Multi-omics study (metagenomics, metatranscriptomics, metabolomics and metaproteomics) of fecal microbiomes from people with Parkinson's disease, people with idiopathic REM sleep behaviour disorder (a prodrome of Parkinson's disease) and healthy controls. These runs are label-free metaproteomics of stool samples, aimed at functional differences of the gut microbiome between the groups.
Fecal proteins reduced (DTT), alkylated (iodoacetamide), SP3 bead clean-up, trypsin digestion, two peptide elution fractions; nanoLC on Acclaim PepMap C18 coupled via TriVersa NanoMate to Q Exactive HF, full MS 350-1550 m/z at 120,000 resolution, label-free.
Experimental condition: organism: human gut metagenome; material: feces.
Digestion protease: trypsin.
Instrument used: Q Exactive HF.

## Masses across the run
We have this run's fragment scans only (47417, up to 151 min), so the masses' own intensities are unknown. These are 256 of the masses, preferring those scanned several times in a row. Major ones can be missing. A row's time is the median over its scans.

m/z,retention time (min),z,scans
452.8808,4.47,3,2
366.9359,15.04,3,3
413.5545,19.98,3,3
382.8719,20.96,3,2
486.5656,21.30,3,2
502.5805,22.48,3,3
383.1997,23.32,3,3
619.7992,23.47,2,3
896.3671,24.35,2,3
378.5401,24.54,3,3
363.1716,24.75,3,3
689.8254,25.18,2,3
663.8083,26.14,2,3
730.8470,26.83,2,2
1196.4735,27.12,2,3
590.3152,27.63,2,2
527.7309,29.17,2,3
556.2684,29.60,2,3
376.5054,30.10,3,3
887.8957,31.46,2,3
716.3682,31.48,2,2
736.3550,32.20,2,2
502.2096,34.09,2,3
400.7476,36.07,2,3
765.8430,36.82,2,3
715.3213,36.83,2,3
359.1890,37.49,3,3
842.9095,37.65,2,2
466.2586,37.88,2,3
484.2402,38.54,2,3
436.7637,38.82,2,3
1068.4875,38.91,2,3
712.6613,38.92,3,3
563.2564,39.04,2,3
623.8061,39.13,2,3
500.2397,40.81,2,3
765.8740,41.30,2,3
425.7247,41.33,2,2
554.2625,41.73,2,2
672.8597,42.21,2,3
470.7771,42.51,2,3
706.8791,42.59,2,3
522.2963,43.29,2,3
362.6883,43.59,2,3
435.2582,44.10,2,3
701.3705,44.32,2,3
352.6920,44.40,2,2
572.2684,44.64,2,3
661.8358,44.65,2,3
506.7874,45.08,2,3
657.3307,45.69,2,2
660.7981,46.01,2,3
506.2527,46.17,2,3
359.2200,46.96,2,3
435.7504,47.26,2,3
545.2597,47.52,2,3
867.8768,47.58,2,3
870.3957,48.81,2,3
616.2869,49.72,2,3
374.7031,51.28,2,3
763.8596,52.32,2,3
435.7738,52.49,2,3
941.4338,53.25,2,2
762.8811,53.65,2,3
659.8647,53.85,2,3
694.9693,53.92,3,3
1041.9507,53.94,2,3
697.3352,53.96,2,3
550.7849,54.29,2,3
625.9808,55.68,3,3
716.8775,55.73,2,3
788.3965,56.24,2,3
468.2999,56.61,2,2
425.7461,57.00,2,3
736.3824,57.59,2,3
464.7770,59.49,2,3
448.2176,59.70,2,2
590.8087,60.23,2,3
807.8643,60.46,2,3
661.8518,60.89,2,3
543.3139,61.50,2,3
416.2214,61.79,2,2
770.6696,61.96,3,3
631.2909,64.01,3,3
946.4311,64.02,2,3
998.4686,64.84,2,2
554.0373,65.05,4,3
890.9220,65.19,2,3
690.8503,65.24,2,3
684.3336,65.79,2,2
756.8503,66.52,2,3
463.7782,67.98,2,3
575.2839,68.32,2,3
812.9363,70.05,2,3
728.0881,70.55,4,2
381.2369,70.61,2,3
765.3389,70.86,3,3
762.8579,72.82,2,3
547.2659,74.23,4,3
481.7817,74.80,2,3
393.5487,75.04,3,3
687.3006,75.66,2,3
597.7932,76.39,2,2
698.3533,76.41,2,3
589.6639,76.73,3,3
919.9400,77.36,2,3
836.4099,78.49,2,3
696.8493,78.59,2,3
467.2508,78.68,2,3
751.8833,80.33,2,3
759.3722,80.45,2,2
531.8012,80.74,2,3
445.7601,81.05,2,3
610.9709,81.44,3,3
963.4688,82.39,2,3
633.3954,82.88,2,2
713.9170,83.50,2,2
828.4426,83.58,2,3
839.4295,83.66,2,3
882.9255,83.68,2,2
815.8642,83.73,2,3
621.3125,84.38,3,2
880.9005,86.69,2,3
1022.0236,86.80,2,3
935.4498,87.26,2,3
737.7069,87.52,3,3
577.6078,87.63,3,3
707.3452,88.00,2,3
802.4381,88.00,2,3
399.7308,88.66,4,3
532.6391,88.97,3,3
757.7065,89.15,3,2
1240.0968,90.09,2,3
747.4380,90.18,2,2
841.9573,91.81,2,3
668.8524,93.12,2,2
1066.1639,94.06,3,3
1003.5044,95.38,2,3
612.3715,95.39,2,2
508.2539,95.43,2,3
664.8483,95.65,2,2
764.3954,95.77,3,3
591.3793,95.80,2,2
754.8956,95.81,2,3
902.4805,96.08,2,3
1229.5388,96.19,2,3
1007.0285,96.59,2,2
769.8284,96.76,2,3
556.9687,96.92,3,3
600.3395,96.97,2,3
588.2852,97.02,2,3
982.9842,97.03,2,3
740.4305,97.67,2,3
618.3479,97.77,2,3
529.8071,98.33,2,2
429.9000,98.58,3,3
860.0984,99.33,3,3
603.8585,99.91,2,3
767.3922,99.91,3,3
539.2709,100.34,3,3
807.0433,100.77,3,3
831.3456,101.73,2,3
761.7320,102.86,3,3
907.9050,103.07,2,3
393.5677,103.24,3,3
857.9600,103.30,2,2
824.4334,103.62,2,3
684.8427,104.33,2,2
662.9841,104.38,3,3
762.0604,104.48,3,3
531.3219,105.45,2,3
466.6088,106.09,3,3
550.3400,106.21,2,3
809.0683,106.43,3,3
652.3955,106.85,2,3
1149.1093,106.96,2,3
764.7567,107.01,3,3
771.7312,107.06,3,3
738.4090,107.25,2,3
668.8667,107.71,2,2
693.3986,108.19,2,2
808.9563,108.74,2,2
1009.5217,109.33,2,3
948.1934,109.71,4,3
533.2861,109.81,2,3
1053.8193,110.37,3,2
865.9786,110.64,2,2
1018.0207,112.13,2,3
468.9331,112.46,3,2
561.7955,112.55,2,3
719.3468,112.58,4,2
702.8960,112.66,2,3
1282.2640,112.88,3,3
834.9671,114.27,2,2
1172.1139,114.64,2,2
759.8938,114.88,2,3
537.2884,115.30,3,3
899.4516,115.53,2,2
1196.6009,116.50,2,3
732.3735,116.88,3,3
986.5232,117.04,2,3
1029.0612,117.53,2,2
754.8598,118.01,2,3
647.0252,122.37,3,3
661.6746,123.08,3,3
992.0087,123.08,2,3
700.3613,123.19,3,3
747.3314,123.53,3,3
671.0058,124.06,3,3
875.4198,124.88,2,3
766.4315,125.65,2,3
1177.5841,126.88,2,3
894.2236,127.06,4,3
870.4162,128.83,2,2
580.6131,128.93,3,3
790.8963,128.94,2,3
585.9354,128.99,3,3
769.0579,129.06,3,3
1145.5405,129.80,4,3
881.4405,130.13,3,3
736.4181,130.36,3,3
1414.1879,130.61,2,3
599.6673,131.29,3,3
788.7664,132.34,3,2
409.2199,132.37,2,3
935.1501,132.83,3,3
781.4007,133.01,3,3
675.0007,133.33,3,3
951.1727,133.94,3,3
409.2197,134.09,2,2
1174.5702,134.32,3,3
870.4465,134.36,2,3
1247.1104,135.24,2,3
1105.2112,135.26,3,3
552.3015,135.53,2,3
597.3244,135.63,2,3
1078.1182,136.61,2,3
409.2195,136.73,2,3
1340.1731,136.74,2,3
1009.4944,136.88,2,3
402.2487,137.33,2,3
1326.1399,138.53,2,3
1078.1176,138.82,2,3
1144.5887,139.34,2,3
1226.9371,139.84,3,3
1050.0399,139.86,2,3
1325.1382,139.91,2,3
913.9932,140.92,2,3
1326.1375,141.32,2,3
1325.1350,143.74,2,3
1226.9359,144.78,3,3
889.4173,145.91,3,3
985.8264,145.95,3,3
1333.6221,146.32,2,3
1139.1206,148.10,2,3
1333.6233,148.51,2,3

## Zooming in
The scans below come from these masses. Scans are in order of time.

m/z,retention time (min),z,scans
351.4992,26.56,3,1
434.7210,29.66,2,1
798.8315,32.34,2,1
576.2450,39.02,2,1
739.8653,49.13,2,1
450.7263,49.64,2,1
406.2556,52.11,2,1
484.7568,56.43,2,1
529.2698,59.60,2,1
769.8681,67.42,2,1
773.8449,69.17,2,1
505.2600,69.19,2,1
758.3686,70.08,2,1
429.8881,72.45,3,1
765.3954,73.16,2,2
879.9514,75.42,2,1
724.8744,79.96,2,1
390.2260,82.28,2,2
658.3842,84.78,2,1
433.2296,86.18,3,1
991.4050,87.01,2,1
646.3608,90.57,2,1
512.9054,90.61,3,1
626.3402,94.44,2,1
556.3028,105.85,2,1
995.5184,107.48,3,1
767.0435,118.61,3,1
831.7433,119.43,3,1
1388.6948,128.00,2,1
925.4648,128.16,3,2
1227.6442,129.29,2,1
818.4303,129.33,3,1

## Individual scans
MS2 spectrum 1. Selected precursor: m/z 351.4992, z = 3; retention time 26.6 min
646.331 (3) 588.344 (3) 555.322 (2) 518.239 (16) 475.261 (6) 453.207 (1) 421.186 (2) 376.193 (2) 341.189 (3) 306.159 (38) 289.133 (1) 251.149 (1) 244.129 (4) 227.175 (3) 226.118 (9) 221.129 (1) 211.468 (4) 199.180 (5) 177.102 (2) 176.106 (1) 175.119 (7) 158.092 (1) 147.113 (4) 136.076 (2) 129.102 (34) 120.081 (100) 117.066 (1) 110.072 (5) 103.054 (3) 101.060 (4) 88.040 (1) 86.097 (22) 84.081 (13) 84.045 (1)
Peptide: FGSDKPDMR, probability 0.99
Assignments:
m/z 84.081: Imm-K-NH3
m/z 88.040: Imm-D
m/z 120.081: Imm-F
m/z 158.092: y(1)-NH3+
m/z 175.119: y(1)+
m/z 177.102: a(2)+
m/z 244.129: internal DK
m/z 289.133: y(2)-NH3+
m/z 306.159: y(2)+
m/z 421.186: y(3)+
m/z 453.207: y(8)++
m/z 518.239: y(4)+
m/z 646.331: y(5)+

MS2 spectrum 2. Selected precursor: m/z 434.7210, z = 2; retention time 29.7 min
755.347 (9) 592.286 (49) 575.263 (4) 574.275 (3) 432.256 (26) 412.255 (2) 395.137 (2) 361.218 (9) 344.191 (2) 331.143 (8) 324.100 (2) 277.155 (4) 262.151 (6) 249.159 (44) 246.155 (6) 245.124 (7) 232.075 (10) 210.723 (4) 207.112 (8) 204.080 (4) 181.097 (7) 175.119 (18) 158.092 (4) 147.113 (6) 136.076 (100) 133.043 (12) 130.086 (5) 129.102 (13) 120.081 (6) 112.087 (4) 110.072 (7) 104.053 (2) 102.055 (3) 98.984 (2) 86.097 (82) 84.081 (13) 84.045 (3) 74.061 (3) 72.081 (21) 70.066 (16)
Peptide: LYC[Carbamidomethyl]AVSR, probability 0.99
Assignments:
m/z 72.081: Imm-V
m/z 86.097: Imm-L/I
m/z 112.087: Imm-R-NH3
m/z 133.043: Imm-C(cam)
m/z 136.076: Imm-Y
m/z 158.092: y(1)-NH3+
m/z 175.119: y(1)+
m/z 204.080: internal C[Carbamidomethyl]A-CO
m/z 232.075: internal C[Carbamidomethyl]A
m/z 245.124: y(2)-NH3+
m/z 249.159: a(2)+
m/z 262.151: y(2)+
m/z 277.155: b(2)+
m/z 324.100: internal YC[Carbamidomethyl]
m/z 331.143: internal C[Carbamidomethyl]AV
m/z 344.191: y(3)-NH3+
m/z 361.218: y(3)+
m/z 395.137: internal YC[Carbamidomethyl]A
m/z 432.256: y(4)+
m/z 574.275: y(5)-H2O+
m/z 575.263: y(5)-NH3+
m/z 592.286: y(5)+
m/z 755.347: y(6)+

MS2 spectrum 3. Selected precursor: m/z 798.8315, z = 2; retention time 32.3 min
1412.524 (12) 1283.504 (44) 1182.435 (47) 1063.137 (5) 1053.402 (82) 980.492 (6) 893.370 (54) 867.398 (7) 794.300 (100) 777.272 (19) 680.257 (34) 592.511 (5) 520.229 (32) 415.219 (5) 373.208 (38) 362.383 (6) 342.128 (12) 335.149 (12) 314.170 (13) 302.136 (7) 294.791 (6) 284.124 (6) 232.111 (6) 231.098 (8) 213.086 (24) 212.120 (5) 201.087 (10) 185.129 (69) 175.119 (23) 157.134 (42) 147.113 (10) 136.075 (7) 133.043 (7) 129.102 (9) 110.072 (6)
Peptide: IAETEC[Carbamidomethyl]VNC[Carbamidomethyl]GQC[Carbamidomethyl]R, probability 0.99
Assignments:
m/z 133.043: Imm-C(cam)
m/z 157.134: a(2)+
m/z 175.119: y(1)+
m/z 185.129: b(2)+
m/z 201.087: internal AE
m/z 213.086: internal ET-H2O
m/z 231.098: internal ET
m/z 284.124: internal AET-H2O
m/z 302.136: internal AET
m/z 314.170: b(3)+
m/z 335.149: y(2)+
m/z 415.219: b(4)+
m/z 520.229: y(4)+
m/z 680.257: y(5)+
m/z 777.272: y(6)-NH3+
m/z 794.300: y(6)+
m/z 893.370: y(7)+
m/z 1053.402: y(8)+
m/z 1182.435: y(9)+
m/z 1283.504: y(10)+
m/z 1412.524: y(11)+

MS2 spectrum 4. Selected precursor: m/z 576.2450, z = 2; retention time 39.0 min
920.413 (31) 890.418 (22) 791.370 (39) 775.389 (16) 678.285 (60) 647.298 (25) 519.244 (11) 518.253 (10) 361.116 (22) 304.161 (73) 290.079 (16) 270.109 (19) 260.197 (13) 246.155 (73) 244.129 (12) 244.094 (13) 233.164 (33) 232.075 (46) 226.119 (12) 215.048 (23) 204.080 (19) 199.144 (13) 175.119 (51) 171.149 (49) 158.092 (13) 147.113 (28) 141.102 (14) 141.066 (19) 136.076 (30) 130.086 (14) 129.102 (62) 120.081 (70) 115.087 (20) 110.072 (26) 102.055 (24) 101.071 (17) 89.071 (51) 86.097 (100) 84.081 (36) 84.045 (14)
Peptide: AC[Carbamidomethyl]ELGMEDAR, probability 0.99
Assignments:
m/z 84.045: Imm-E-H2O
m/z 86.097: Imm-L/I
m/z 102.055: Imm-E
m/z 158.092: y(1)-NH3+
m/z 175.119: y(1)+
m/z 204.080: a(2)+
m/z 232.075: b(2)+
m/z 246.155: y(2)+
m/z 361.116: b(3)+
m/z 678.285: y(6)+
m/z 791.370: y(7)+
m/z 920.413: y(8)+
Probably co-isolated: LFDKEVDER, charge 2, m/z 575.79; its peaks: y(2)+ 304.161, y(4)+ 518.253, y(5)+ 647.298, y(6)+ 775.389, y(7)+ 890.418

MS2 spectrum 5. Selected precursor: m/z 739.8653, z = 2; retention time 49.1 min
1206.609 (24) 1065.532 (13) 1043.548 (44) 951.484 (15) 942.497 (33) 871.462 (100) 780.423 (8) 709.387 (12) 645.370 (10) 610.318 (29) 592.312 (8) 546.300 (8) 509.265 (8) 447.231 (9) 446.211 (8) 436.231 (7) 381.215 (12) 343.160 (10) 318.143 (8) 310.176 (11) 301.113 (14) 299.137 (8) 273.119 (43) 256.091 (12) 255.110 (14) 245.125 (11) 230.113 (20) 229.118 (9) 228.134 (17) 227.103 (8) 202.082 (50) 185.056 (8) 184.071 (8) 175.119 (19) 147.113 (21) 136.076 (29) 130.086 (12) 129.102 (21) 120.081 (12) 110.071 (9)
Peptide: NSAYTAPEVVGNTR, probability 0.99
Assignments:
m/z 136.076: Imm-Y
m/z 175.119: y(1)+
m/z 184.071: b(2)-H2O+
m/z 185.056: b(2)-NH3+
m/z 202.082: b(2)+
m/z 227.103: internal PE
m/z 229.118: internal EV
m/z 245.125: a(3)+
m/z 255.110: b(3)-H2O+
m/z 256.091: b(3)-NH3+
m/z 273.119: b(3)+
m/z 436.231: y(8)++
m/z 447.231: y(4)+
m/z 546.300: y(5)+
m/z 645.370: y(6)+
m/z 871.462: y(8)+
m/z 942.497: y(9)+
m/z 1043.548: y(10)+
m/z 1206.609: y(11)+

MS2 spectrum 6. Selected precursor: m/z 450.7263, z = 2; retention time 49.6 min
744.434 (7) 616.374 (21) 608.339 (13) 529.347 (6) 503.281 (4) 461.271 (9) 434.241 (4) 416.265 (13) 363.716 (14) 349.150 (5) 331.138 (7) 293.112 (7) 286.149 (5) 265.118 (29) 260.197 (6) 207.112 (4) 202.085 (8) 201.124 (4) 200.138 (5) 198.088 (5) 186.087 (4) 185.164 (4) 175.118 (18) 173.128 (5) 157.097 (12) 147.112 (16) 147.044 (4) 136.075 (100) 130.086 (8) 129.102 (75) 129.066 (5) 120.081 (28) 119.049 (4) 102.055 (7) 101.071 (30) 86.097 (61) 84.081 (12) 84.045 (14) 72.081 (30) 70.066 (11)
Peptide: YEFGGSIK, probability 0.98
Assignments:
m/z 84.045: Imm-E-H2O
m/z 84.081: Imm-K-NH3
m/z 86.097: Imm-L/I
m/z 102.055: Imm-E
m/z 120.081: Imm-F
m/z 129.102: y(1)-H2O+
m/z 130.086: y(1)-NH3+
m/z 136.075: Imm-Y
m/z 147.112: y(1)+
m/z 173.128: internal SI-CO
m/z 201.124: internal SI
m/z 260.197: y(2)+
m/z 265.118: a(2)+
m/z 293.112: b(2)+
m/z 349.150: internal FGGS
m/z 461.271: y(5)+
m/z 608.339: y(6)+

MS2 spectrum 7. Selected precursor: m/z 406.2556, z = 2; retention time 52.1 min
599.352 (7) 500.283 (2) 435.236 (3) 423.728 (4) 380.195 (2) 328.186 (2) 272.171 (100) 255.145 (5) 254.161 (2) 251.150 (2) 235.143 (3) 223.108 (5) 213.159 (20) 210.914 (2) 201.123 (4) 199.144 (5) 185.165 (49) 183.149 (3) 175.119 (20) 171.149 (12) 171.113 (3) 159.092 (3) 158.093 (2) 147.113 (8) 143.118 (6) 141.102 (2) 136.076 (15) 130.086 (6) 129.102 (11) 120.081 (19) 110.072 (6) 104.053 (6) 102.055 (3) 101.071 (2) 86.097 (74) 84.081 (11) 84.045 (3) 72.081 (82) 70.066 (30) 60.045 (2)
Peptide: VLVLDPR, probability 0.35
Assignments:
m/z 70.066: Imm-P
m/z 72.081: Imm-V
m/z 86.097: Imm-L/I
m/z 158.093: y(1)-NH3+
m/z 175.119: y(1)+
m/z 185.165: a(2)+
m/z 213.159: b(2)+
m/z 254.161: y(2)-H2O+
m/z 255.145: y(2)-NH3+
m/z 272.171: y(2)+
m/z 328.186: internal VLD
m/z 500.283: y(4)+
m/z 599.352: y(5)+

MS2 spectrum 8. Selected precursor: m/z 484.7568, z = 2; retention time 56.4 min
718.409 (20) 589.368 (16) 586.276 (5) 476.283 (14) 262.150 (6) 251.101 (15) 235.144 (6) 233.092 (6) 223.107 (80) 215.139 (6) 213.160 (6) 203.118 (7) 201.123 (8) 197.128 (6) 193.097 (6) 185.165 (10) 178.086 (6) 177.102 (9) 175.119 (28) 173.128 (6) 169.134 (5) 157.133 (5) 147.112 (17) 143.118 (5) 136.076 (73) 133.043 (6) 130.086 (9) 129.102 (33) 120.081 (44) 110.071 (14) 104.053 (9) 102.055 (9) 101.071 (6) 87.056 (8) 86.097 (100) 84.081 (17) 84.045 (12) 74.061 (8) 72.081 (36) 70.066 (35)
Peptide: SYELTLSR, probability 0.99
Assignments:
m/z 74.061: Imm-T
m/z 84.045: Imm-E-H2O
m/z 86.097: Imm-L/I
m/z 102.055: Imm-E
m/z 136.076: Imm-Y
m/z 173.128: internal LS-CO
m/z 175.119: y(1)+
m/z 197.128: internal LT-H2O
m/z 201.123: internal LS
m/z 215.139: internal LT
m/z 223.107: a(2)+
m/z 233.092: b(2)-H2O+
m/z 251.101: b(2)+
m/z 262.150: y(2)+
m/z 476.283: y(4)+
m/z 589.368: y(5)+
m/z 718.409: y(6)+

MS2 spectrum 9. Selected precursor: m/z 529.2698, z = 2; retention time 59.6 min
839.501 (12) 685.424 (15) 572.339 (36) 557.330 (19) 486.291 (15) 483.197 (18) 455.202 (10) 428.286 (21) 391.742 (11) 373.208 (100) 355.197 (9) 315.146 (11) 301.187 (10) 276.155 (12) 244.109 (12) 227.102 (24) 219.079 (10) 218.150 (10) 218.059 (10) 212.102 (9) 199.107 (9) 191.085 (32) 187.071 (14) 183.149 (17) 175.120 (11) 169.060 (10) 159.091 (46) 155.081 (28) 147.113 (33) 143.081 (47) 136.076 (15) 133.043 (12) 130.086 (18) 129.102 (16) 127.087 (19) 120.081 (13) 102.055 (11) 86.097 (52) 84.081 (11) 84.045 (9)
Peptide: EGAGWALPEK, probability 0.99
Assignments:
m/z 84.045: Imm-E-H2O
m/z 84.081: Imm-K-NH3
m/z 86.097: Imm-L/I
m/z 102.055: a(1)+
m/z 129.102: y(1)-H2O+
m/z 130.086: y(1)-NH3+
m/z 147.113: y(1)+
m/z 159.091: Imm-W
m/z 169.060: b(2)-H2O+
m/z 187.071: b(2)+
m/z 199.107: internal PE-CO
m/z 227.102: internal PE
m/z 244.109: internal GW
m/z 276.155: y(2)+
m/z 315.146: internal AGW
m/z 355.197: y(3)-H2O+
m/z 373.208: y(3)+
m/z 483.197: b(5)-H2O+
m/z 486.291: y(4)+
m/z 557.330: y(5)+

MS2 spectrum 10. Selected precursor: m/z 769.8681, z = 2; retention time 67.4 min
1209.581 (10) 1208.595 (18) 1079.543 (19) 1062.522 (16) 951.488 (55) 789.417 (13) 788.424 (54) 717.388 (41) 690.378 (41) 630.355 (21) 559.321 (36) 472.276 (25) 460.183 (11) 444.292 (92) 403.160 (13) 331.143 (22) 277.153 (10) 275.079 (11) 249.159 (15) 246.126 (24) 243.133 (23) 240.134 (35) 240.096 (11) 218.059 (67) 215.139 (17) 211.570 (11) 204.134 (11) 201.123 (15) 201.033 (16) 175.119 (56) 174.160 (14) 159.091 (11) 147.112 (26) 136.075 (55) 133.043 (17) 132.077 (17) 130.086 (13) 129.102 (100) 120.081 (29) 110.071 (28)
Peptide: GC[Carbamidomethyl]LEQYASAN[Deamidated]GLVR, probability 0.99
Assignments:
m/z 133.043: Imm-C(cam)
m/z 136.075: Imm-Y
m/z 175.119: y(1)+
m/z 215.139: internal LE-CO
m/z 218.059: b(2)+
m/z 243.133: internal LE
m/z 331.143: b(3)+
m/z 444.292: y(4)+
m/z 460.183: b(4)+
m/z 559.321: y(5)+
m/z 630.355: y(6)+
m/z 717.388: y(7)+
m/z 788.424: y(8)+
m/z 951.488: y(9)+
m/z 1062.522: y(10)-NH3+
m/z 1079.543: y(10)+
m/z 1208.595: y(11)+

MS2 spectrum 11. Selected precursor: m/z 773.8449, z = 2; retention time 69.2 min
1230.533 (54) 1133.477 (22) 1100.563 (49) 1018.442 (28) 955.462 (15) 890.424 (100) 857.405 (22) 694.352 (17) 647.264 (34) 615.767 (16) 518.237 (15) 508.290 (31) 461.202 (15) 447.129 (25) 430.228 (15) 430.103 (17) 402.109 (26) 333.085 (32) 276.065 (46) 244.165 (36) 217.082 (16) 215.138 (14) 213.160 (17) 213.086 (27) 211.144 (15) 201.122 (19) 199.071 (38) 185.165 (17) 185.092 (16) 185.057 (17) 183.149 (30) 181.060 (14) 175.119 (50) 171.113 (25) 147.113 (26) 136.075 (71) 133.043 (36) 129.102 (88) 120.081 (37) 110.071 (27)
Peptide: C[Carbamidomethyl]DGNPLPSFEGEPK, probability 0.99
Assignments:
m/z 120.081: Imm-F
m/z 129.102: y(1)-H2O+
m/z 133.043: a(1)+
m/z 147.113: y(1)+
m/z 244.165: y(2)+
m/z 276.065: b(2)+
m/z 333.085: b(3)+
m/z 430.103: b(4)-NH3+
m/z 430.228: y(4)+
m/z 447.129: b(4)+
m/z 461.202: internal PSFE
m/z 647.264: internal PSFEGE
m/z 890.424: y(8)+
m/z 1100.563: y(10)+

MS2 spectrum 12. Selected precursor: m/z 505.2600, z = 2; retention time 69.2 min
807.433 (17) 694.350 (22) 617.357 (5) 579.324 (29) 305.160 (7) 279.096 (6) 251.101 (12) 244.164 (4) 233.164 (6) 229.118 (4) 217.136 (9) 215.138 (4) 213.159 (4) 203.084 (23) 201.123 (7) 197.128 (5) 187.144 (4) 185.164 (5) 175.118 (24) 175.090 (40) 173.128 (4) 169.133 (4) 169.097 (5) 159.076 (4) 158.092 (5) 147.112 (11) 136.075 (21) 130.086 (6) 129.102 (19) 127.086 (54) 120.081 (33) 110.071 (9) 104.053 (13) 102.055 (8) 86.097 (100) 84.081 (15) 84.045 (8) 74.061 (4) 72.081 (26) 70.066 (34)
Peptide: AMLDGTVFR, probability 0.85
Assignments:
m/z 72.081: Imm-V
m/z 74.061: Imm-T
m/z 86.097: Imm-L/I
m/z 104.053: Imm-M
m/z 120.081: Imm-F
m/z 158.092: y(1)-NH3+
m/z 159.076: internal GT
m/z 173.128: internal TV-CO
m/z 175.090: a(2)+
m/z 175.118: y(1)+
m/z 201.123: internal TV
m/z 203.084: b(2)+
m/z 229.118: internal LD
m/z 305.160: y(2)-NH3+
m/z 579.324: y(5)+
m/z 694.350: y(6)+
m/z 807.433: y(7)+

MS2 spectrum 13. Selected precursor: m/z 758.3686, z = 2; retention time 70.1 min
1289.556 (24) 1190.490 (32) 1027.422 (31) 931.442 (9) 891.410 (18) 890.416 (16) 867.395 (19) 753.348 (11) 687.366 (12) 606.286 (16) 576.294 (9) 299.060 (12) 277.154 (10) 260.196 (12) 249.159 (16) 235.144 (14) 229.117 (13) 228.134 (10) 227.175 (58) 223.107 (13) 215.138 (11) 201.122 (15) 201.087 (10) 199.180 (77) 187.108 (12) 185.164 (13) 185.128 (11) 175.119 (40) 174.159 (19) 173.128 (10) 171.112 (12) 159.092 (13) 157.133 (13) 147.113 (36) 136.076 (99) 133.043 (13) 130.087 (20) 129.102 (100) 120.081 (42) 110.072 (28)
Peptide: LIVYC[Carbamidomethyl]NFSENTR, probability 0.99
Assignments:
m/z 120.081: Imm-F
m/z 133.043: Imm-C(cam)
m/z 136.076: Imm-Y
m/z 175.119: y(1)+
m/z 199.180: a(2)+
m/z 227.175: b(2)+
m/z 606.286: y(5)+
m/z 753.348: y(6)+
m/z 867.395: y(7)+
m/z 1027.422: y(8)+
m/z 1190.490: y(9)+
m/z 1289.556: y(10)+

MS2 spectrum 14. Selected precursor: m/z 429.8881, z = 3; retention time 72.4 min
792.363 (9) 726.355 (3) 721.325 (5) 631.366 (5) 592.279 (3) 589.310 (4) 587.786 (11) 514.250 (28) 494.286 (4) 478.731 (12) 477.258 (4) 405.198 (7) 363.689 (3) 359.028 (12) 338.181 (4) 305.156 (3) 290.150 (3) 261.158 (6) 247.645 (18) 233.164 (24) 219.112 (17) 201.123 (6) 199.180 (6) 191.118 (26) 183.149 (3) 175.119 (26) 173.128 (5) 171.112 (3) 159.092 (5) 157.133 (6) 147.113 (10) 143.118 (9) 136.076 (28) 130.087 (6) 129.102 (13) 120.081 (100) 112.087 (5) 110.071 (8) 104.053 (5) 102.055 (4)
Peptide: LFAFAEDYRR, probability 0.99
Assignments:
m/z 102.055: Imm-E
m/z 112.087: Imm-R-NH3
m/z 120.081: Imm-F
m/z 136.076: Imm-Y
m/z 175.119: y(1)+
m/z 191.118: internal FA-CO
m/z 219.112: internal FA
m/z 233.164: a(2)+
m/z 247.645: y(3)++
m/z 261.158: b(2)+
m/z 290.150: internal AFA
m/z 305.156: y(4)++
m/z 405.198: y(6)++
m/z 477.258: y(3)-NH3+
m/z 478.731: y(7)++
m/z 494.286: y(3)+
m/z 514.250: y(8)++
m/z 587.786: y(9)++
m/z 592.279: y(4)-NH3+
m/z 721.325: y(5)-NH3+
m/z 792.363: y(6)-NH3+

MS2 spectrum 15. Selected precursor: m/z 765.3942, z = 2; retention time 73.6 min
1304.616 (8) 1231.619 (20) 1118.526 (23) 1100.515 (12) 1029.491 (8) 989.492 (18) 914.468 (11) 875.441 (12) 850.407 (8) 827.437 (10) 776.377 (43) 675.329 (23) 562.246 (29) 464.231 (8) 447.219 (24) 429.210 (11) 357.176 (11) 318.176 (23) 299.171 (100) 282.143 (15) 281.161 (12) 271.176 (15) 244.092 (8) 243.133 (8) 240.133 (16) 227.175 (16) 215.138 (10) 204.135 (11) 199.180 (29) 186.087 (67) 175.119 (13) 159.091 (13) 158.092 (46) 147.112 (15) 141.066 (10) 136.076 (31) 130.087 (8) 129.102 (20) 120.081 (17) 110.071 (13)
Peptide: no reliable match

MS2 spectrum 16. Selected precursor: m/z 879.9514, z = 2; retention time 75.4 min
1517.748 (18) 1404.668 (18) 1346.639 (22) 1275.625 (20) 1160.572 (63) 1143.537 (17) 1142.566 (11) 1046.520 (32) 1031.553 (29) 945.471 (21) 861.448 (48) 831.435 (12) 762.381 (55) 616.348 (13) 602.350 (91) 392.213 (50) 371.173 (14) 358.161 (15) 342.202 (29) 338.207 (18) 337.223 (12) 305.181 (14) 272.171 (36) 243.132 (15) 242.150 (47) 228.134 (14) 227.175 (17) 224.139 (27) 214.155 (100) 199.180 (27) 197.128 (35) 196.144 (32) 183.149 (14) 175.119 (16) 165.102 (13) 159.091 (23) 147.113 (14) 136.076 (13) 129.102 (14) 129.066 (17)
Peptide: QIIEDEGIVC[Carbamidomethyl]PISGTK, probability 0.99
Assignments:
m/z 129.102: y(1)-H2O+
m/z 147.113: y(1)+
m/z 214.155: a(2)+
m/z 224.139: b(2)-H2O+
m/z 242.150: b(2)+
m/z 243.132: internal IE
m/z 305.181: y(3)+
m/z 337.223: b(3)-H2O+
m/z 338.207: b(3)-NH3+
m/z 358.161: internal IED
m/z 371.173: internal C[Carbamidomethyl]PI
m/z 392.213: y(4)+
m/z 602.350: y(6)+
m/z 762.381: y(7)+
m/z 861.448: y(8)+
m/z 1031.553: y(10)+
m/z 1275.625: y(12)+
m/z 1404.668: y(13)+
m/z 1517.748: y(14)+
Probably co-isolated: LLDAWNTNNTGSSIPR, charge 2, m/z 879.94; its peaks: y(1)+ 175.119, b(2)+ 227.175, y(2)+ 272.171, b(3)+ 342.202, y(8)+ 831.435, y(9)+ 945.471, y(10)+ 1046.520, b(10)+ 1143.537, y(12)+ 1346.639

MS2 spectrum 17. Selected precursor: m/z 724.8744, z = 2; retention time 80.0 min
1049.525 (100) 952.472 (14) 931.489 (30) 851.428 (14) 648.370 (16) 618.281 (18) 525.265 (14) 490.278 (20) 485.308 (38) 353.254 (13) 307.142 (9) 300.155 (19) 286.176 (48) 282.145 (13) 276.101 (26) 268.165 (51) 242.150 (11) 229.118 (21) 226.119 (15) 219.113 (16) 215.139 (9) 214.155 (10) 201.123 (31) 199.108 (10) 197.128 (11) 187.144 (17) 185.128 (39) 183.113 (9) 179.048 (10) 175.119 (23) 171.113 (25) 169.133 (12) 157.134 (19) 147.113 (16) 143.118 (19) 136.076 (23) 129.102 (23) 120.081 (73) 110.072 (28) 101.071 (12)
Peptide: EVAFAPADYPQLK, probability 0.99
Assignments:
m/z 101.071: Imm-Q
m/z 120.081: Imm-F
m/z 129.102: y(1)-H2O+
m/z 136.076: Imm-Y
m/z 147.113: y(1)+
m/z 201.123: a(2)+
m/z 229.118: b(2)+
m/z 282.145: b(3)-H2O+
m/z 300.155: b(3)+
m/z 485.308: y(4)+
m/z 648.370: y(5)+
m/z 931.489: y(8)+

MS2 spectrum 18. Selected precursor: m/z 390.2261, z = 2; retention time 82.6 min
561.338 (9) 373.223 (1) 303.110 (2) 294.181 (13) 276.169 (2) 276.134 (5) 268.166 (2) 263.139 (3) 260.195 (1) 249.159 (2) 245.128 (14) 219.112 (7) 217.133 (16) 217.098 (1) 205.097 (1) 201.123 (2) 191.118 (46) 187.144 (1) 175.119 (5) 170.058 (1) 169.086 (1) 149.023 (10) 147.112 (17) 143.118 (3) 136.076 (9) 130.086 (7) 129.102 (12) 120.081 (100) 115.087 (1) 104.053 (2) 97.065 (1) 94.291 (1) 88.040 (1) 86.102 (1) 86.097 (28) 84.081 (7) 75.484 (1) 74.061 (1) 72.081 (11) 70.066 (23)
Peptide: AFGLPFK, probability 0.80
Assignments:
m/z 70.066: Imm-P
m/z 84.081: Imm-K-NH3
m/z 86.097: Imm-L/I
m/z 120.081: Imm-F
m/z 129.102: y(1)-H2O+
m/z 130.086: y(1)-NH3+
m/z 147.112: y(1)+
m/z 191.118: a(2)+
m/z 205.097: internal FG
m/z 217.133: internal PF-CO
m/z 219.112: b(2)+
m/z 245.128: internal PF
m/z 268.166: internal GLP
m/z 276.134: b(3)+
m/z 276.169: y(2)-H2O+
m/z 294.181: y(2)+
m/z 373.223: y(3)-H2O+
m/z 561.338: y(5)+

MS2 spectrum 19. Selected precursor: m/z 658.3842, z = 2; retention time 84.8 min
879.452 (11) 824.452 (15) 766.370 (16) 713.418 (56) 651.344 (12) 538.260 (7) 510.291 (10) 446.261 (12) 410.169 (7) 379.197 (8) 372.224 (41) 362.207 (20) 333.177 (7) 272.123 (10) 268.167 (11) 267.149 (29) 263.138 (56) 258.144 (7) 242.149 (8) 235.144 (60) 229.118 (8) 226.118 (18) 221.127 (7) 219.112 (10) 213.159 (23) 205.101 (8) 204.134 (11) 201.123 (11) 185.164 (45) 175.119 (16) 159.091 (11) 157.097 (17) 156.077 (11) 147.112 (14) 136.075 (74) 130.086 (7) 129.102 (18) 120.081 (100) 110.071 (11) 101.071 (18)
Peptide: YVVIQPGILEGK, probability 0.99
Assignments:
m/z 101.071: Imm-Q
m/z 129.102: y(1)-H2O+
m/z 130.086: y(1)-NH3+
m/z 136.075: Imm-Y
m/z 147.112: y(1)+
m/z 204.134: y(2)+
m/z 235.144: a(2)+
m/z 263.138: b(2)+
m/z 268.167: internal PGI
m/z 333.177: y(3)+
m/z 362.207: b(3)+
m/z 446.261: y(4)+
m/z 510.291: internal PGILE
m/z 713.418: y(7)+
m/z 824.452: y(8)-NH3+

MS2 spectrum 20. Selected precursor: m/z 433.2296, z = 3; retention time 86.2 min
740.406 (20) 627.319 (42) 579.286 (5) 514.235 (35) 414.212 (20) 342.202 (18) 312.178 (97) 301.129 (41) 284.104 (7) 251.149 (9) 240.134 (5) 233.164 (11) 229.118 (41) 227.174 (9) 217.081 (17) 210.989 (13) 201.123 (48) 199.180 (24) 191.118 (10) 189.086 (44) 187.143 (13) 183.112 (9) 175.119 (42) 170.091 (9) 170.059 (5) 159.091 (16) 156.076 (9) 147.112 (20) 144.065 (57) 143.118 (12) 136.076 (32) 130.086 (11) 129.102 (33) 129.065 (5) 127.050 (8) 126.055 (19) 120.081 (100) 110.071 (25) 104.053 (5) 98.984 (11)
Peptide: DTLDLLLSDHR, probability 0.99
Assignments:
m/z 110.071: Imm-H
m/z 175.119: y(1)+
m/z 189.086: a(2)+
m/z 217.081: b(2)+
m/z 312.178: y(2)+
m/z 342.202: internal LDL
m/z 514.235: y(4)+
m/z 627.319: y(5)+
m/z 740.406: y(6)+

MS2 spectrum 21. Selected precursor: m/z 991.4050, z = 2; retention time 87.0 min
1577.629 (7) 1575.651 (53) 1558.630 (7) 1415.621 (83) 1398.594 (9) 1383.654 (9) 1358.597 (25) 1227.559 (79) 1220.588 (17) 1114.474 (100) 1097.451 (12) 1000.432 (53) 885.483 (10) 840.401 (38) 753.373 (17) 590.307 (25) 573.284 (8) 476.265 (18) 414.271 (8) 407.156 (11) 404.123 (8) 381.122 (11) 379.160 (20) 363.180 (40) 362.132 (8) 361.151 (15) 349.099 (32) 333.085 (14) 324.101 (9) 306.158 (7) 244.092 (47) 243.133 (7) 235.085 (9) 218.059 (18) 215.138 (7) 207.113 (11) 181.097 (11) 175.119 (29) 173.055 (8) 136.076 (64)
Peptide: GDAYC[Carbamidomethyl]GMLNC[Carbamidomethyl]SYNLGMR, probability 0.99
Assignments:
m/z 136.076: Imm-Y
m/z 173.055: b(2)+
m/z 175.119: y(1)+
m/z 218.059: internal C[Carbamidomethyl]G
m/z 244.092: b(3)+
m/z 306.158: y(2)+
m/z 324.101: internal YC[Carbamidomethyl]
m/z 349.099: internal C[Carbamidomethyl]GM
m/z 363.180: y(3)+
m/z 379.160: a(4)+
m/z 381.122: internal YC[Carbamidomethyl]G
m/z 407.156: b(4)+
m/z 476.265: y(4)+
m/z 573.284: y(5)-NH3+
m/z 590.307: y(5)+
m/z 753.373: y(6)+
m/z 840.401: y(7)+
m/z 1000.432: y(8)+
m/z 1097.451: y(9)-NH3+
m/z 1114.474: y(9)+
m/z 1227.559: y(10)+
m/z 1358.597: y(11)+
m/z 1398.594: y(12)-NH3+
m/z 1415.621: y(12)+
m/z 1558.630: y(13)-NH3+
m/z 1575.651: y(13)+

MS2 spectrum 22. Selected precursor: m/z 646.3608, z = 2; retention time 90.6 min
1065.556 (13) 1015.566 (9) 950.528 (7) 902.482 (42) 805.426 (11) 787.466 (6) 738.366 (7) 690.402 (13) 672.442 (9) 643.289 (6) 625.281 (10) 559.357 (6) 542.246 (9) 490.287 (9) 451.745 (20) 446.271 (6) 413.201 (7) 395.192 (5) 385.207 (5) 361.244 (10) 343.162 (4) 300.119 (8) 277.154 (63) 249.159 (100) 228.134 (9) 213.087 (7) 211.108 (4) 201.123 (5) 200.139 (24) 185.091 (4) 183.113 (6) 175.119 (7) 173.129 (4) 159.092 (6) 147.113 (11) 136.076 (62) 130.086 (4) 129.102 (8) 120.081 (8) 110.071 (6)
Peptide: YLLPDSIETLK, probability 0.99
Assignments:
m/z 129.102: y(1)-H2O+
m/z 130.086: y(1)-NH3+
m/z 136.076: Imm-Y
m/z 147.113: y(1)+
m/z 173.129: internal SI-CO
m/z 183.113: internal SI-H2O
m/z 185.091: internal PD-CO
m/z 201.123: internal SI
m/z 213.087: internal PD
m/z 249.159: a(2)+
m/z 277.154: b(2)+
m/z 300.119: internal PDS
m/z 361.244: y(3)+
m/z 413.201: internal LPDS
m/z 451.745: y(8)++
m/z 490.287: y(4)+
m/z 542.246: internal PDSIE
m/z 643.289: internal PDSIET
m/z 690.402: y(6)+
m/z 805.426: y(7)+
m/z 902.482: y(8)+
m/z 1015.566: y(9)+
Probably co-isolated: NLDYDLIITGR, charge 2, m/z 646.85; its peaks: y(1)+ 175.119, b(2)+ 228.134, b(3)+ 343.162, y(4)+ 446.271, y(5)+ 559.357, y(6)+ 672.442, y(7)+ 787.466, y(8)+ 950.528, y(9)+ 1065.556

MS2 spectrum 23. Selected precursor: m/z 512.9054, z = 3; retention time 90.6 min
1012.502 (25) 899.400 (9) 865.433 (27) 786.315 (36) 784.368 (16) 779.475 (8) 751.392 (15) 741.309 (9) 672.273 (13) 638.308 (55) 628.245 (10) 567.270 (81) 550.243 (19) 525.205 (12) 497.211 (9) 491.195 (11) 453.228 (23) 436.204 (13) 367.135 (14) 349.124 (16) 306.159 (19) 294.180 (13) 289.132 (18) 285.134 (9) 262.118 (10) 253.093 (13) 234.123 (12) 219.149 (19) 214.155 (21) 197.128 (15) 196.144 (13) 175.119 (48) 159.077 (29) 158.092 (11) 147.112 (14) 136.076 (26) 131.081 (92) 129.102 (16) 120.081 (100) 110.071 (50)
Peptide: SANDHFNLANFMR, probability 0.99
Assignments:
m/z 110.071: Imm-H
m/z 120.081: Imm-F
m/z 131.081: a(2)+
m/z 158.092: y(1)-NH3+
m/z 159.077: b(2)+
m/z 175.119: y(1)+
m/z 234.123: internal FN-CO
m/z 253.093: internal DH
m/z 262.118: internal FN
m/z 285.134: internal HF
m/z 289.132: y(2)-NH3+
m/z 306.159: y(2)+
m/z 367.135: internal NDH
m/z 436.204: y(3)-NH3+
m/z 453.228: y(3)+
m/z 497.211: a(5)+
m/z 525.205: b(5)+
m/z 550.243: y(4)-NH3+
m/z 567.270: y(4)+
m/z 638.308: y(5)+
m/z 672.273: b(6)+
m/z 751.392: y(6)+
m/z 786.315: b(7)+
m/z 865.433: y(7)+
m/z 899.400: b(8)+
m/z 1012.502: y(8)+

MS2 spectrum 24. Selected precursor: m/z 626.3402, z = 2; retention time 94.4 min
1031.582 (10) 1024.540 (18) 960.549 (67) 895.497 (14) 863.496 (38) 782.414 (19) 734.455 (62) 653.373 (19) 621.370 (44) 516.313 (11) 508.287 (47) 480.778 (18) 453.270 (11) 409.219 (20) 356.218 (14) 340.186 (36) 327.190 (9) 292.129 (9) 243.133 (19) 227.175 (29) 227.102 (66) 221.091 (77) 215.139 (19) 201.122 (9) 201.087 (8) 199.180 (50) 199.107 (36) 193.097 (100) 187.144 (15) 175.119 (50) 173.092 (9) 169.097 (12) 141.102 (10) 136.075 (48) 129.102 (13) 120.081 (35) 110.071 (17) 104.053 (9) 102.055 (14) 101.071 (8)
Peptide: GYAPELIVFSR, probability 0.99
Assignments:
m/z 102.055: Imm-E
m/z 120.081: Imm-F
m/z 136.075: Imm-Y
m/z 141.102: internal AP-CO
m/z 169.097: internal AP
m/z 175.119: y(1)+
m/z 193.097: a(2)+
m/z 199.107: internal PE-CO
m/z 199.180: internal LI-CO
m/z 215.139: internal EL-CO
m/z 221.091: b(2)+
m/z 227.102: internal PE
m/z 227.175: internal LI
m/z 243.133: internal EL
m/z 292.129: b(3)+
m/z 340.186: internal PEL
m/z 356.218: internal ELI
m/z 409.219: y(3)+
m/z 453.270: internal PELI
m/z 480.778: y(8)++
m/z 508.287: y(4)+
m/z 621.370: y(5)+
m/z 734.455: y(6)+
m/z 863.496: y(7)+
m/z 960.549: y(8)+
m/z 1031.582: y(9)+

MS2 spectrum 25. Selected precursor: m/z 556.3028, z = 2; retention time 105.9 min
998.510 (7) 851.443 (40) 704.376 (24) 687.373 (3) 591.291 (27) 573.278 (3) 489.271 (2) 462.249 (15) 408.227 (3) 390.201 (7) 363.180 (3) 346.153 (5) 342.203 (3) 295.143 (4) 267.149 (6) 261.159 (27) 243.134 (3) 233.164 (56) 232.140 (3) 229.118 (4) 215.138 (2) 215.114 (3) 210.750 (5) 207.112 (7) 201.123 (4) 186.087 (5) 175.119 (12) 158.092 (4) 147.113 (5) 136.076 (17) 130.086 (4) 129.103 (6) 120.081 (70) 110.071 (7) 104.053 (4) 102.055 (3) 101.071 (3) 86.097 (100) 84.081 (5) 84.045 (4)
Peptide: IFFIEVMGR, probability 0.99
Assignments:
m/z 84.045: Imm-E-H2O
m/z 86.097: Imm-L/I
m/z 102.055: Imm-E
m/z 104.053: Imm-M
m/z 120.081: Imm-F
m/z 158.092: y(1)-NH3+
m/z 175.119: y(1)+
m/z 201.123: internal EV-CO
m/z 215.114: y(2)-NH3+
m/z 215.138: internal IE-CO
m/z 229.118: internal EV
m/z 232.140: y(2)+
m/z 233.164: a(2)+
m/z 243.134: internal IE
m/z 261.159: b(2)+
m/z 267.149: internal FF-CO
m/z 295.143: internal FF
m/z 342.203: internal IEV
m/z 346.153: y(3)-NH3+
m/z 363.180: y(3)+
m/z 390.201: internal FIE
m/z 408.227: b(3)+
m/z 462.249: y(4)+
m/z 489.271: internal FIEV
m/z 573.278: y(5)-H2O+
m/z 591.291: y(5)+
m/z 704.376: y(6)+
m/z 851.443: y(7)+
m/z 998.510: y(8)+

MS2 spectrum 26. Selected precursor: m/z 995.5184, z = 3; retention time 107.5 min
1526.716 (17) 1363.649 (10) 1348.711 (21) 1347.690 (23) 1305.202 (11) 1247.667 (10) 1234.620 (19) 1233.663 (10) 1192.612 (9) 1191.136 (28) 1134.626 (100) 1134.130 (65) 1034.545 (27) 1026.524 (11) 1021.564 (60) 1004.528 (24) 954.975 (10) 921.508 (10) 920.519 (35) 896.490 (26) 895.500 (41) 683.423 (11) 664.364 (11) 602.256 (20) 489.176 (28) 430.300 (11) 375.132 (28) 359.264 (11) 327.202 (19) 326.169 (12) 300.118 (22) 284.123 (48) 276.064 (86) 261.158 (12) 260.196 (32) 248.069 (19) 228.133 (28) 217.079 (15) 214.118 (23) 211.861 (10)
Peptide: DC[Carbamidomethyl]VNLNPEVIRPIDNPYSQTGGLAVLK with an M+2 precursor, probability 0.90
Assignments:
m/z 228.133: internal GGL
m/z 248.069: a(2)+
m/z 260.196: y(2)+
m/z 276.064: b(2)+
m/z 326.169: internal PEV
m/z 327.202: internal VNL
m/z 359.264: y(3)+
m/z 375.132: b(3)+
m/z 430.300: y(4)+
m/z 489.176: b(4)+
m/z 602.256: b(5)+
m/z 1134.130: y(21)++
m/z 1134.626: y(21)++ isotope
m/z 1191.136: y(22)++
m/z 1233.663: y(12)+
m/z 1247.667: y(23)++

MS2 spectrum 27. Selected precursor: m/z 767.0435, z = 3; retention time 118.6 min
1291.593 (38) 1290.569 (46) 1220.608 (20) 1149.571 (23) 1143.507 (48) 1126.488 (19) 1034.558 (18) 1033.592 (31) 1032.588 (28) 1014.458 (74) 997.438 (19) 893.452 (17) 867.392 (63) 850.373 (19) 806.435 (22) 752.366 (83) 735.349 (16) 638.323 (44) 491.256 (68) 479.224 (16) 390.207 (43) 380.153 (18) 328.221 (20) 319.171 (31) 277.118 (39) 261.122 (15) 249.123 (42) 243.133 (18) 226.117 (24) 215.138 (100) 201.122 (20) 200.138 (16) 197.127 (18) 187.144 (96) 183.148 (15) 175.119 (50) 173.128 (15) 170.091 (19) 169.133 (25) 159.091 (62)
Peptide: TILWNGPAGVFEFDNFTAGSR, probability 0.99
Assignments:
m/z 159.091: Imm-W
m/z 175.119: y(1)+
m/z 187.144: a(2)+
m/z 197.127: b(2)-H2O+
m/z 215.138: b(2)+
m/z 226.117: internal GPA
m/z 249.123: internal FT
m/z 277.118: internal FE
m/z 319.171: y(3)+
m/z 328.221: b(3)+
m/z 390.207: y(4)+
m/z 491.256: y(5)+
m/z 638.323: y(6)+
m/z 752.366: y(7)+
m/z 850.373: y(8)-NH3+
m/z 867.392: y(8)+
m/z 893.452: b(9)-NH3+
m/z 997.438: y(9)-NH3+
m/z 1014.458: y(9)+
m/z 1143.507: y(10)+
m/z 1290.569: y(11)+

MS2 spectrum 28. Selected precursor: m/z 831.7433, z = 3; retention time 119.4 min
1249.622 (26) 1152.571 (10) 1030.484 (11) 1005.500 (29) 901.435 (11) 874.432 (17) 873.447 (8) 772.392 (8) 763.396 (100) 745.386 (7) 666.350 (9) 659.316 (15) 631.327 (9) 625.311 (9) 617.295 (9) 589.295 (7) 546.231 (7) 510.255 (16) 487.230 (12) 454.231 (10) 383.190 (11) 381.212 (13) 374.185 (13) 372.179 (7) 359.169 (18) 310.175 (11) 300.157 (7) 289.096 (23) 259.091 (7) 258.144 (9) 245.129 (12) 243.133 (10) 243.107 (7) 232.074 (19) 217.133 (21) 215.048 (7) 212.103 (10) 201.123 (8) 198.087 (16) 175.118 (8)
Peptide: AC[Carbamidomethyl]GISGLLEEVNPFNQPGVEAYK with an M+1 precursor, probability 0.99
Assignments:
m/z 201.123: internal IS
m/z 212.103: internal NP
m/z 217.133: internal PF-CO
m/z 232.074: b(2)+
m/z 243.107: internal NQ
m/z 243.133: internal LE
m/z 245.129: internal PF
m/z 258.144: internal GIS
m/z 259.091: internal EE
m/z 289.096: b(3)+
m/z 300.157: internal VEA
m/z 310.175: y(2)+
m/z 359.169: internal NPF
m/z 381.212: y(3)+
m/z 383.190: internal PGVE
m/z 454.231: internal PGVEA
m/z 487.230: internal PFNQ
m/z 510.255: y(4)+
m/z 546.231: b(6)+
m/z 617.295: internal PGVEAY
m/z 625.311: y(11)++
m/z 659.316: b(7)+
m/z 666.350: y(6)+
m/z 745.386: y(7)-H2O+
m/z 763.396: y(7)+
m/z 772.392: b(8)+
m/z 873.447: y(8)-H2O+
m/z 874.432: y(8)-NH3+
m/z 901.435: b(9)+
m/z 1005.500: y(9)+
m/z 1030.484: b(10)+
m/z 1152.571: y(10)+
m/z 1249.622: y(11)+

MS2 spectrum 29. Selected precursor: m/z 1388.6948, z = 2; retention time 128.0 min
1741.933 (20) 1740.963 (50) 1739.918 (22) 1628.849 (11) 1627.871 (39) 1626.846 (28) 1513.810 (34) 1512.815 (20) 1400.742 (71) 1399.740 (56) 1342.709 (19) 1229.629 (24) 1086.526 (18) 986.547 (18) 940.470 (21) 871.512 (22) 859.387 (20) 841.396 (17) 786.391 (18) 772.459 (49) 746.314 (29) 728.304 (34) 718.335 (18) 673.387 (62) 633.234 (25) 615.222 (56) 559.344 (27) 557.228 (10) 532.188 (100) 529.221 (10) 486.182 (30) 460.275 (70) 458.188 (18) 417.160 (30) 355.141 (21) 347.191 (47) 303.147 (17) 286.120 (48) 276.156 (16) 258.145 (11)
Peptide: ASMPGMMDTILNLGLNEDVVNVLAEK with an M+2 precursor, probability 0.98
Assignments:
m/z 258.145: y(2)-H2O+
m/z 276.156: y(2)+
m/z 286.120: internal MPG
m/z 347.191: y(3)+
m/z 417.160: internal MPGM
m/z 458.188: internal NEDV
m/z 460.275: y(4)+
m/z 532.188: internal PGMMD
m/z 557.228: b(6)-H2O+
m/z 559.344: y(5)+
m/z 633.234: internal PGMMDT
m/z 673.387: y(6)+
m/z 772.459: y(7)+
m/z 871.512: y(8)+
m/z 986.547: y(9)+
m/z 1229.629: y(11)+
m/z 1342.709: y(12)+
m/z 1399.740: y(13)+
m/z 1400.742: y(13)+ isotope
m/z 1512.815: y(14)+
m/z 1513.810: y(14)+ isotope
m/z 1626.846: y(15)+

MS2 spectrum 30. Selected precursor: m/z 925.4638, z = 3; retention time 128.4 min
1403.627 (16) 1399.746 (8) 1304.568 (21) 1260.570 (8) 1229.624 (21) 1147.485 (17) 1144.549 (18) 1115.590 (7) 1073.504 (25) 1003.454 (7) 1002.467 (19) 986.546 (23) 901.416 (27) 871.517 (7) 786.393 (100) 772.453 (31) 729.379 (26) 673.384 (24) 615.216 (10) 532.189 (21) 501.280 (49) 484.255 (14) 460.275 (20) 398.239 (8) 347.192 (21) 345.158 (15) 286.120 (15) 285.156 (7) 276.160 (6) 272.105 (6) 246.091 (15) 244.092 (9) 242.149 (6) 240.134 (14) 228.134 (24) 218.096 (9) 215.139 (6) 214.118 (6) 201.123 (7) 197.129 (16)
Peptide: ASMPGMMDTILNLGLNEDVVNVLAEK, probability 0.90
Assignments:
m/z 272.105: b(3)-H2O+
m/z 285.156: internal NLG
m/z 286.120: internal MPG
m/z 347.192: y(3)+
m/z 398.239: internal LNLG
m/z 460.275: y(4)+
m/z 532.189: internal PGMMD
m/z 673.384: y(6)+
m/z 772.453: y(7)+
m/z 871.517: y(8)+
m/z 986.546: y(9)+
m/z 1115.590: y(10)+
m/z 1229.624: y(11)+
m/z 1399.746: y(13)+

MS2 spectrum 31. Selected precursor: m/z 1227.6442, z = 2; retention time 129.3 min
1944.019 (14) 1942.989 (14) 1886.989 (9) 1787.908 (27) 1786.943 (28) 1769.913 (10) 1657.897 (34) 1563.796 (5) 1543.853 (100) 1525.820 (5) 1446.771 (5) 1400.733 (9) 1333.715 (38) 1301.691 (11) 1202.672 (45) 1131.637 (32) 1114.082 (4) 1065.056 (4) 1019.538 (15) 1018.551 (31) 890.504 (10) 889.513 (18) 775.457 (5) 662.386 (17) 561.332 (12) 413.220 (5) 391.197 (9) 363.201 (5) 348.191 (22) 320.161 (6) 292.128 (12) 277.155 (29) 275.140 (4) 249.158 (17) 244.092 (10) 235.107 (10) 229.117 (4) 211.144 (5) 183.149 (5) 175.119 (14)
Peptide: LYAYGVENPIMAIENLTATTLR with an M+1 precursor, probability 0.50; or LYAYGVENPLMAIENLTATTLR with an M+1 precursor, probability 0.50
These differ only by I and L, which have the same mass.
Assignments (top candidate):
m/z 175.119: y(1)+
m/z 183.149: internal PI-CO
m/z 211.144: internal PI
m/z 229.117: internal VE
m/z 235.107: internal YA
m/z 244.092: internal EN
m/z 249.158: a(2)+
m/z 277.155: b(2)+
m/z 292.128: internal AYG
m/z 320.161: internal YGV
m/z 348.191: b(3)+
m/z 391.197: internal AYGV
m/z 413.220: internal PIMA
m/z 561.332: y(5)+
m/z 662.386: y(6)+
m/z 775.457: y(7)+
m/z 889.513: y(8)+
m/z 1018.551: y(9)+
m/z 1131.637: y(10)+
m/z 1202.672: y(11)+
m/z 1333.715: y(12)+
m/z 1525.820: y(14)-H2O+
m/z 1543.853: y(14)+
m/z 1657.897: y(15)+
m/z 1769.913: y(16)-NH3+
m/z 1786.943: y(16)+

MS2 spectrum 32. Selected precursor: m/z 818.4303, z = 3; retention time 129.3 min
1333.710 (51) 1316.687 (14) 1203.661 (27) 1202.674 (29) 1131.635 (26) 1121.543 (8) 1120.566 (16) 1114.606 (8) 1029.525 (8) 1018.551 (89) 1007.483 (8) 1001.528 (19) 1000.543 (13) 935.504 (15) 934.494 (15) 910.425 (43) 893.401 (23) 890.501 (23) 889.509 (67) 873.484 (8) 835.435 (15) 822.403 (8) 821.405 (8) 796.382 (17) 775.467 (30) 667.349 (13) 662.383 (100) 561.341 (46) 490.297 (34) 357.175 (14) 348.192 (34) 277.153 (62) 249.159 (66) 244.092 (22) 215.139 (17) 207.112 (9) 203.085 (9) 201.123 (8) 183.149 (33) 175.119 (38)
Peptide: LYAYGVENPIMAIENLTATTLR, probability 0.98
Assignments:
m/z 175.119: y(1)+
m/z 203.085: internal MA
m/z 215.139: internal LT
m/z 244.092: internal EN
m/z 249.159: a(2)+
m/z 277.153: b(2)+
m/z 348.192: b(3)+
m/z 357.175: internal IEN
m/z 490.297: y(4)+
m/z 662.383: y(6)+
m/z 667.349: b(6)+
m/z 775.467: y(7)+
m/z 796.382: b(7)+
m/z 889.509: y(8)+
m/z 893.401: b(8)-NH3+
m/z 910.425: b(8)+
m/z 934.494: y(17)-H2O++
m/z 1000.543: y(9)-H2O+
m/z 1001.528: y(9)-NH3+
m/z 1007.483: b(9)+
m/z 1018.551: y(9)+
m/z 1114.606: y(10)-NH3+
m/z 1120.566: b(10)+
m/z 1131.635: y(10)+
m/z 1202.674: y(11)+
m/z 1316.687: y(12)-NH3+
m/z 1333.710: y(12)+

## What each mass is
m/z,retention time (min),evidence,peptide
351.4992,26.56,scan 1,FGSDKPDMR
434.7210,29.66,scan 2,LYC[Carbamidomethyl]AVSR
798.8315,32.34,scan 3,IAETEC[Carbamidomethyl]VNC[Carbamidomethyl]GQC[Carbamidomethyl]R
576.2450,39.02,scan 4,AC[Carbamidomethyl]ELGMEDAR
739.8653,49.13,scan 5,NSAYTAPEVVGNTR
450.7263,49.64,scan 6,YEFGGSIK
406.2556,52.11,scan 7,VLVLDPR (only a guess)
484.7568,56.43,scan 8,SYELTLSR
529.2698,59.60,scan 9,EGAGWALPEK
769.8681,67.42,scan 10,GC[Carbamidomethyl]LEQYASAN[Deamidated]GLVR
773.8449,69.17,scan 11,C[Carbamidomethyl]DGNPLPSFEGEPK
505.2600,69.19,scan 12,AMLDGTVFR
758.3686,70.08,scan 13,LIVYC[Carbamidomethyl]NFSENTR
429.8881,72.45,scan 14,LFAFAEDYRR
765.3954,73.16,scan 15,unlabelled
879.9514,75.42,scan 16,QIIEDEGIVC[Carbamidomethyl]PISGTK
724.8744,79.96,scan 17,EVAFAPADYPQLK
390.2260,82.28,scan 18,AFGLPFK (uncertain)
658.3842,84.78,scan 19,YVVIQPGILEGK
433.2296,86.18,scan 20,DTLDLLLSDHR
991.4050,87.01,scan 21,GDAYC[Carbamidomethyl]GMLNC[Carbamidomethyl]SYNLGMR
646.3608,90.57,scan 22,YLLPDSIETLK
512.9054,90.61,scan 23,SANDHFNLANFMR
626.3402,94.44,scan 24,GYAPELIVFSR
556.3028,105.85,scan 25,IFFIEVMGR
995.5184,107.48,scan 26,DC[Carbamidomethyl]VNLNPEVIRPIDNPYSQTGGLAVLK with an M+2 precursor
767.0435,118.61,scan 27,TILWNGPAGVFEFDNFTAGSR
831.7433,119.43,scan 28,AC[Carbamidomethyl]GISGLLEEVNPFNQPGVEAYK with an M+1 precursor
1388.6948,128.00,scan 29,ASMPGMMDTILNLGLNEDVVNVLAEK with an M+2 precursor
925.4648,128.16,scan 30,ASMPGMMDTILNLGLNEDVVNVLAEK
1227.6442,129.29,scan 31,LYAYGVENPIMAIENLTATTLR with an M+1 precursor (I or L uncertain)
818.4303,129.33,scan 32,LYAYGVENPIMAIENLTATTLR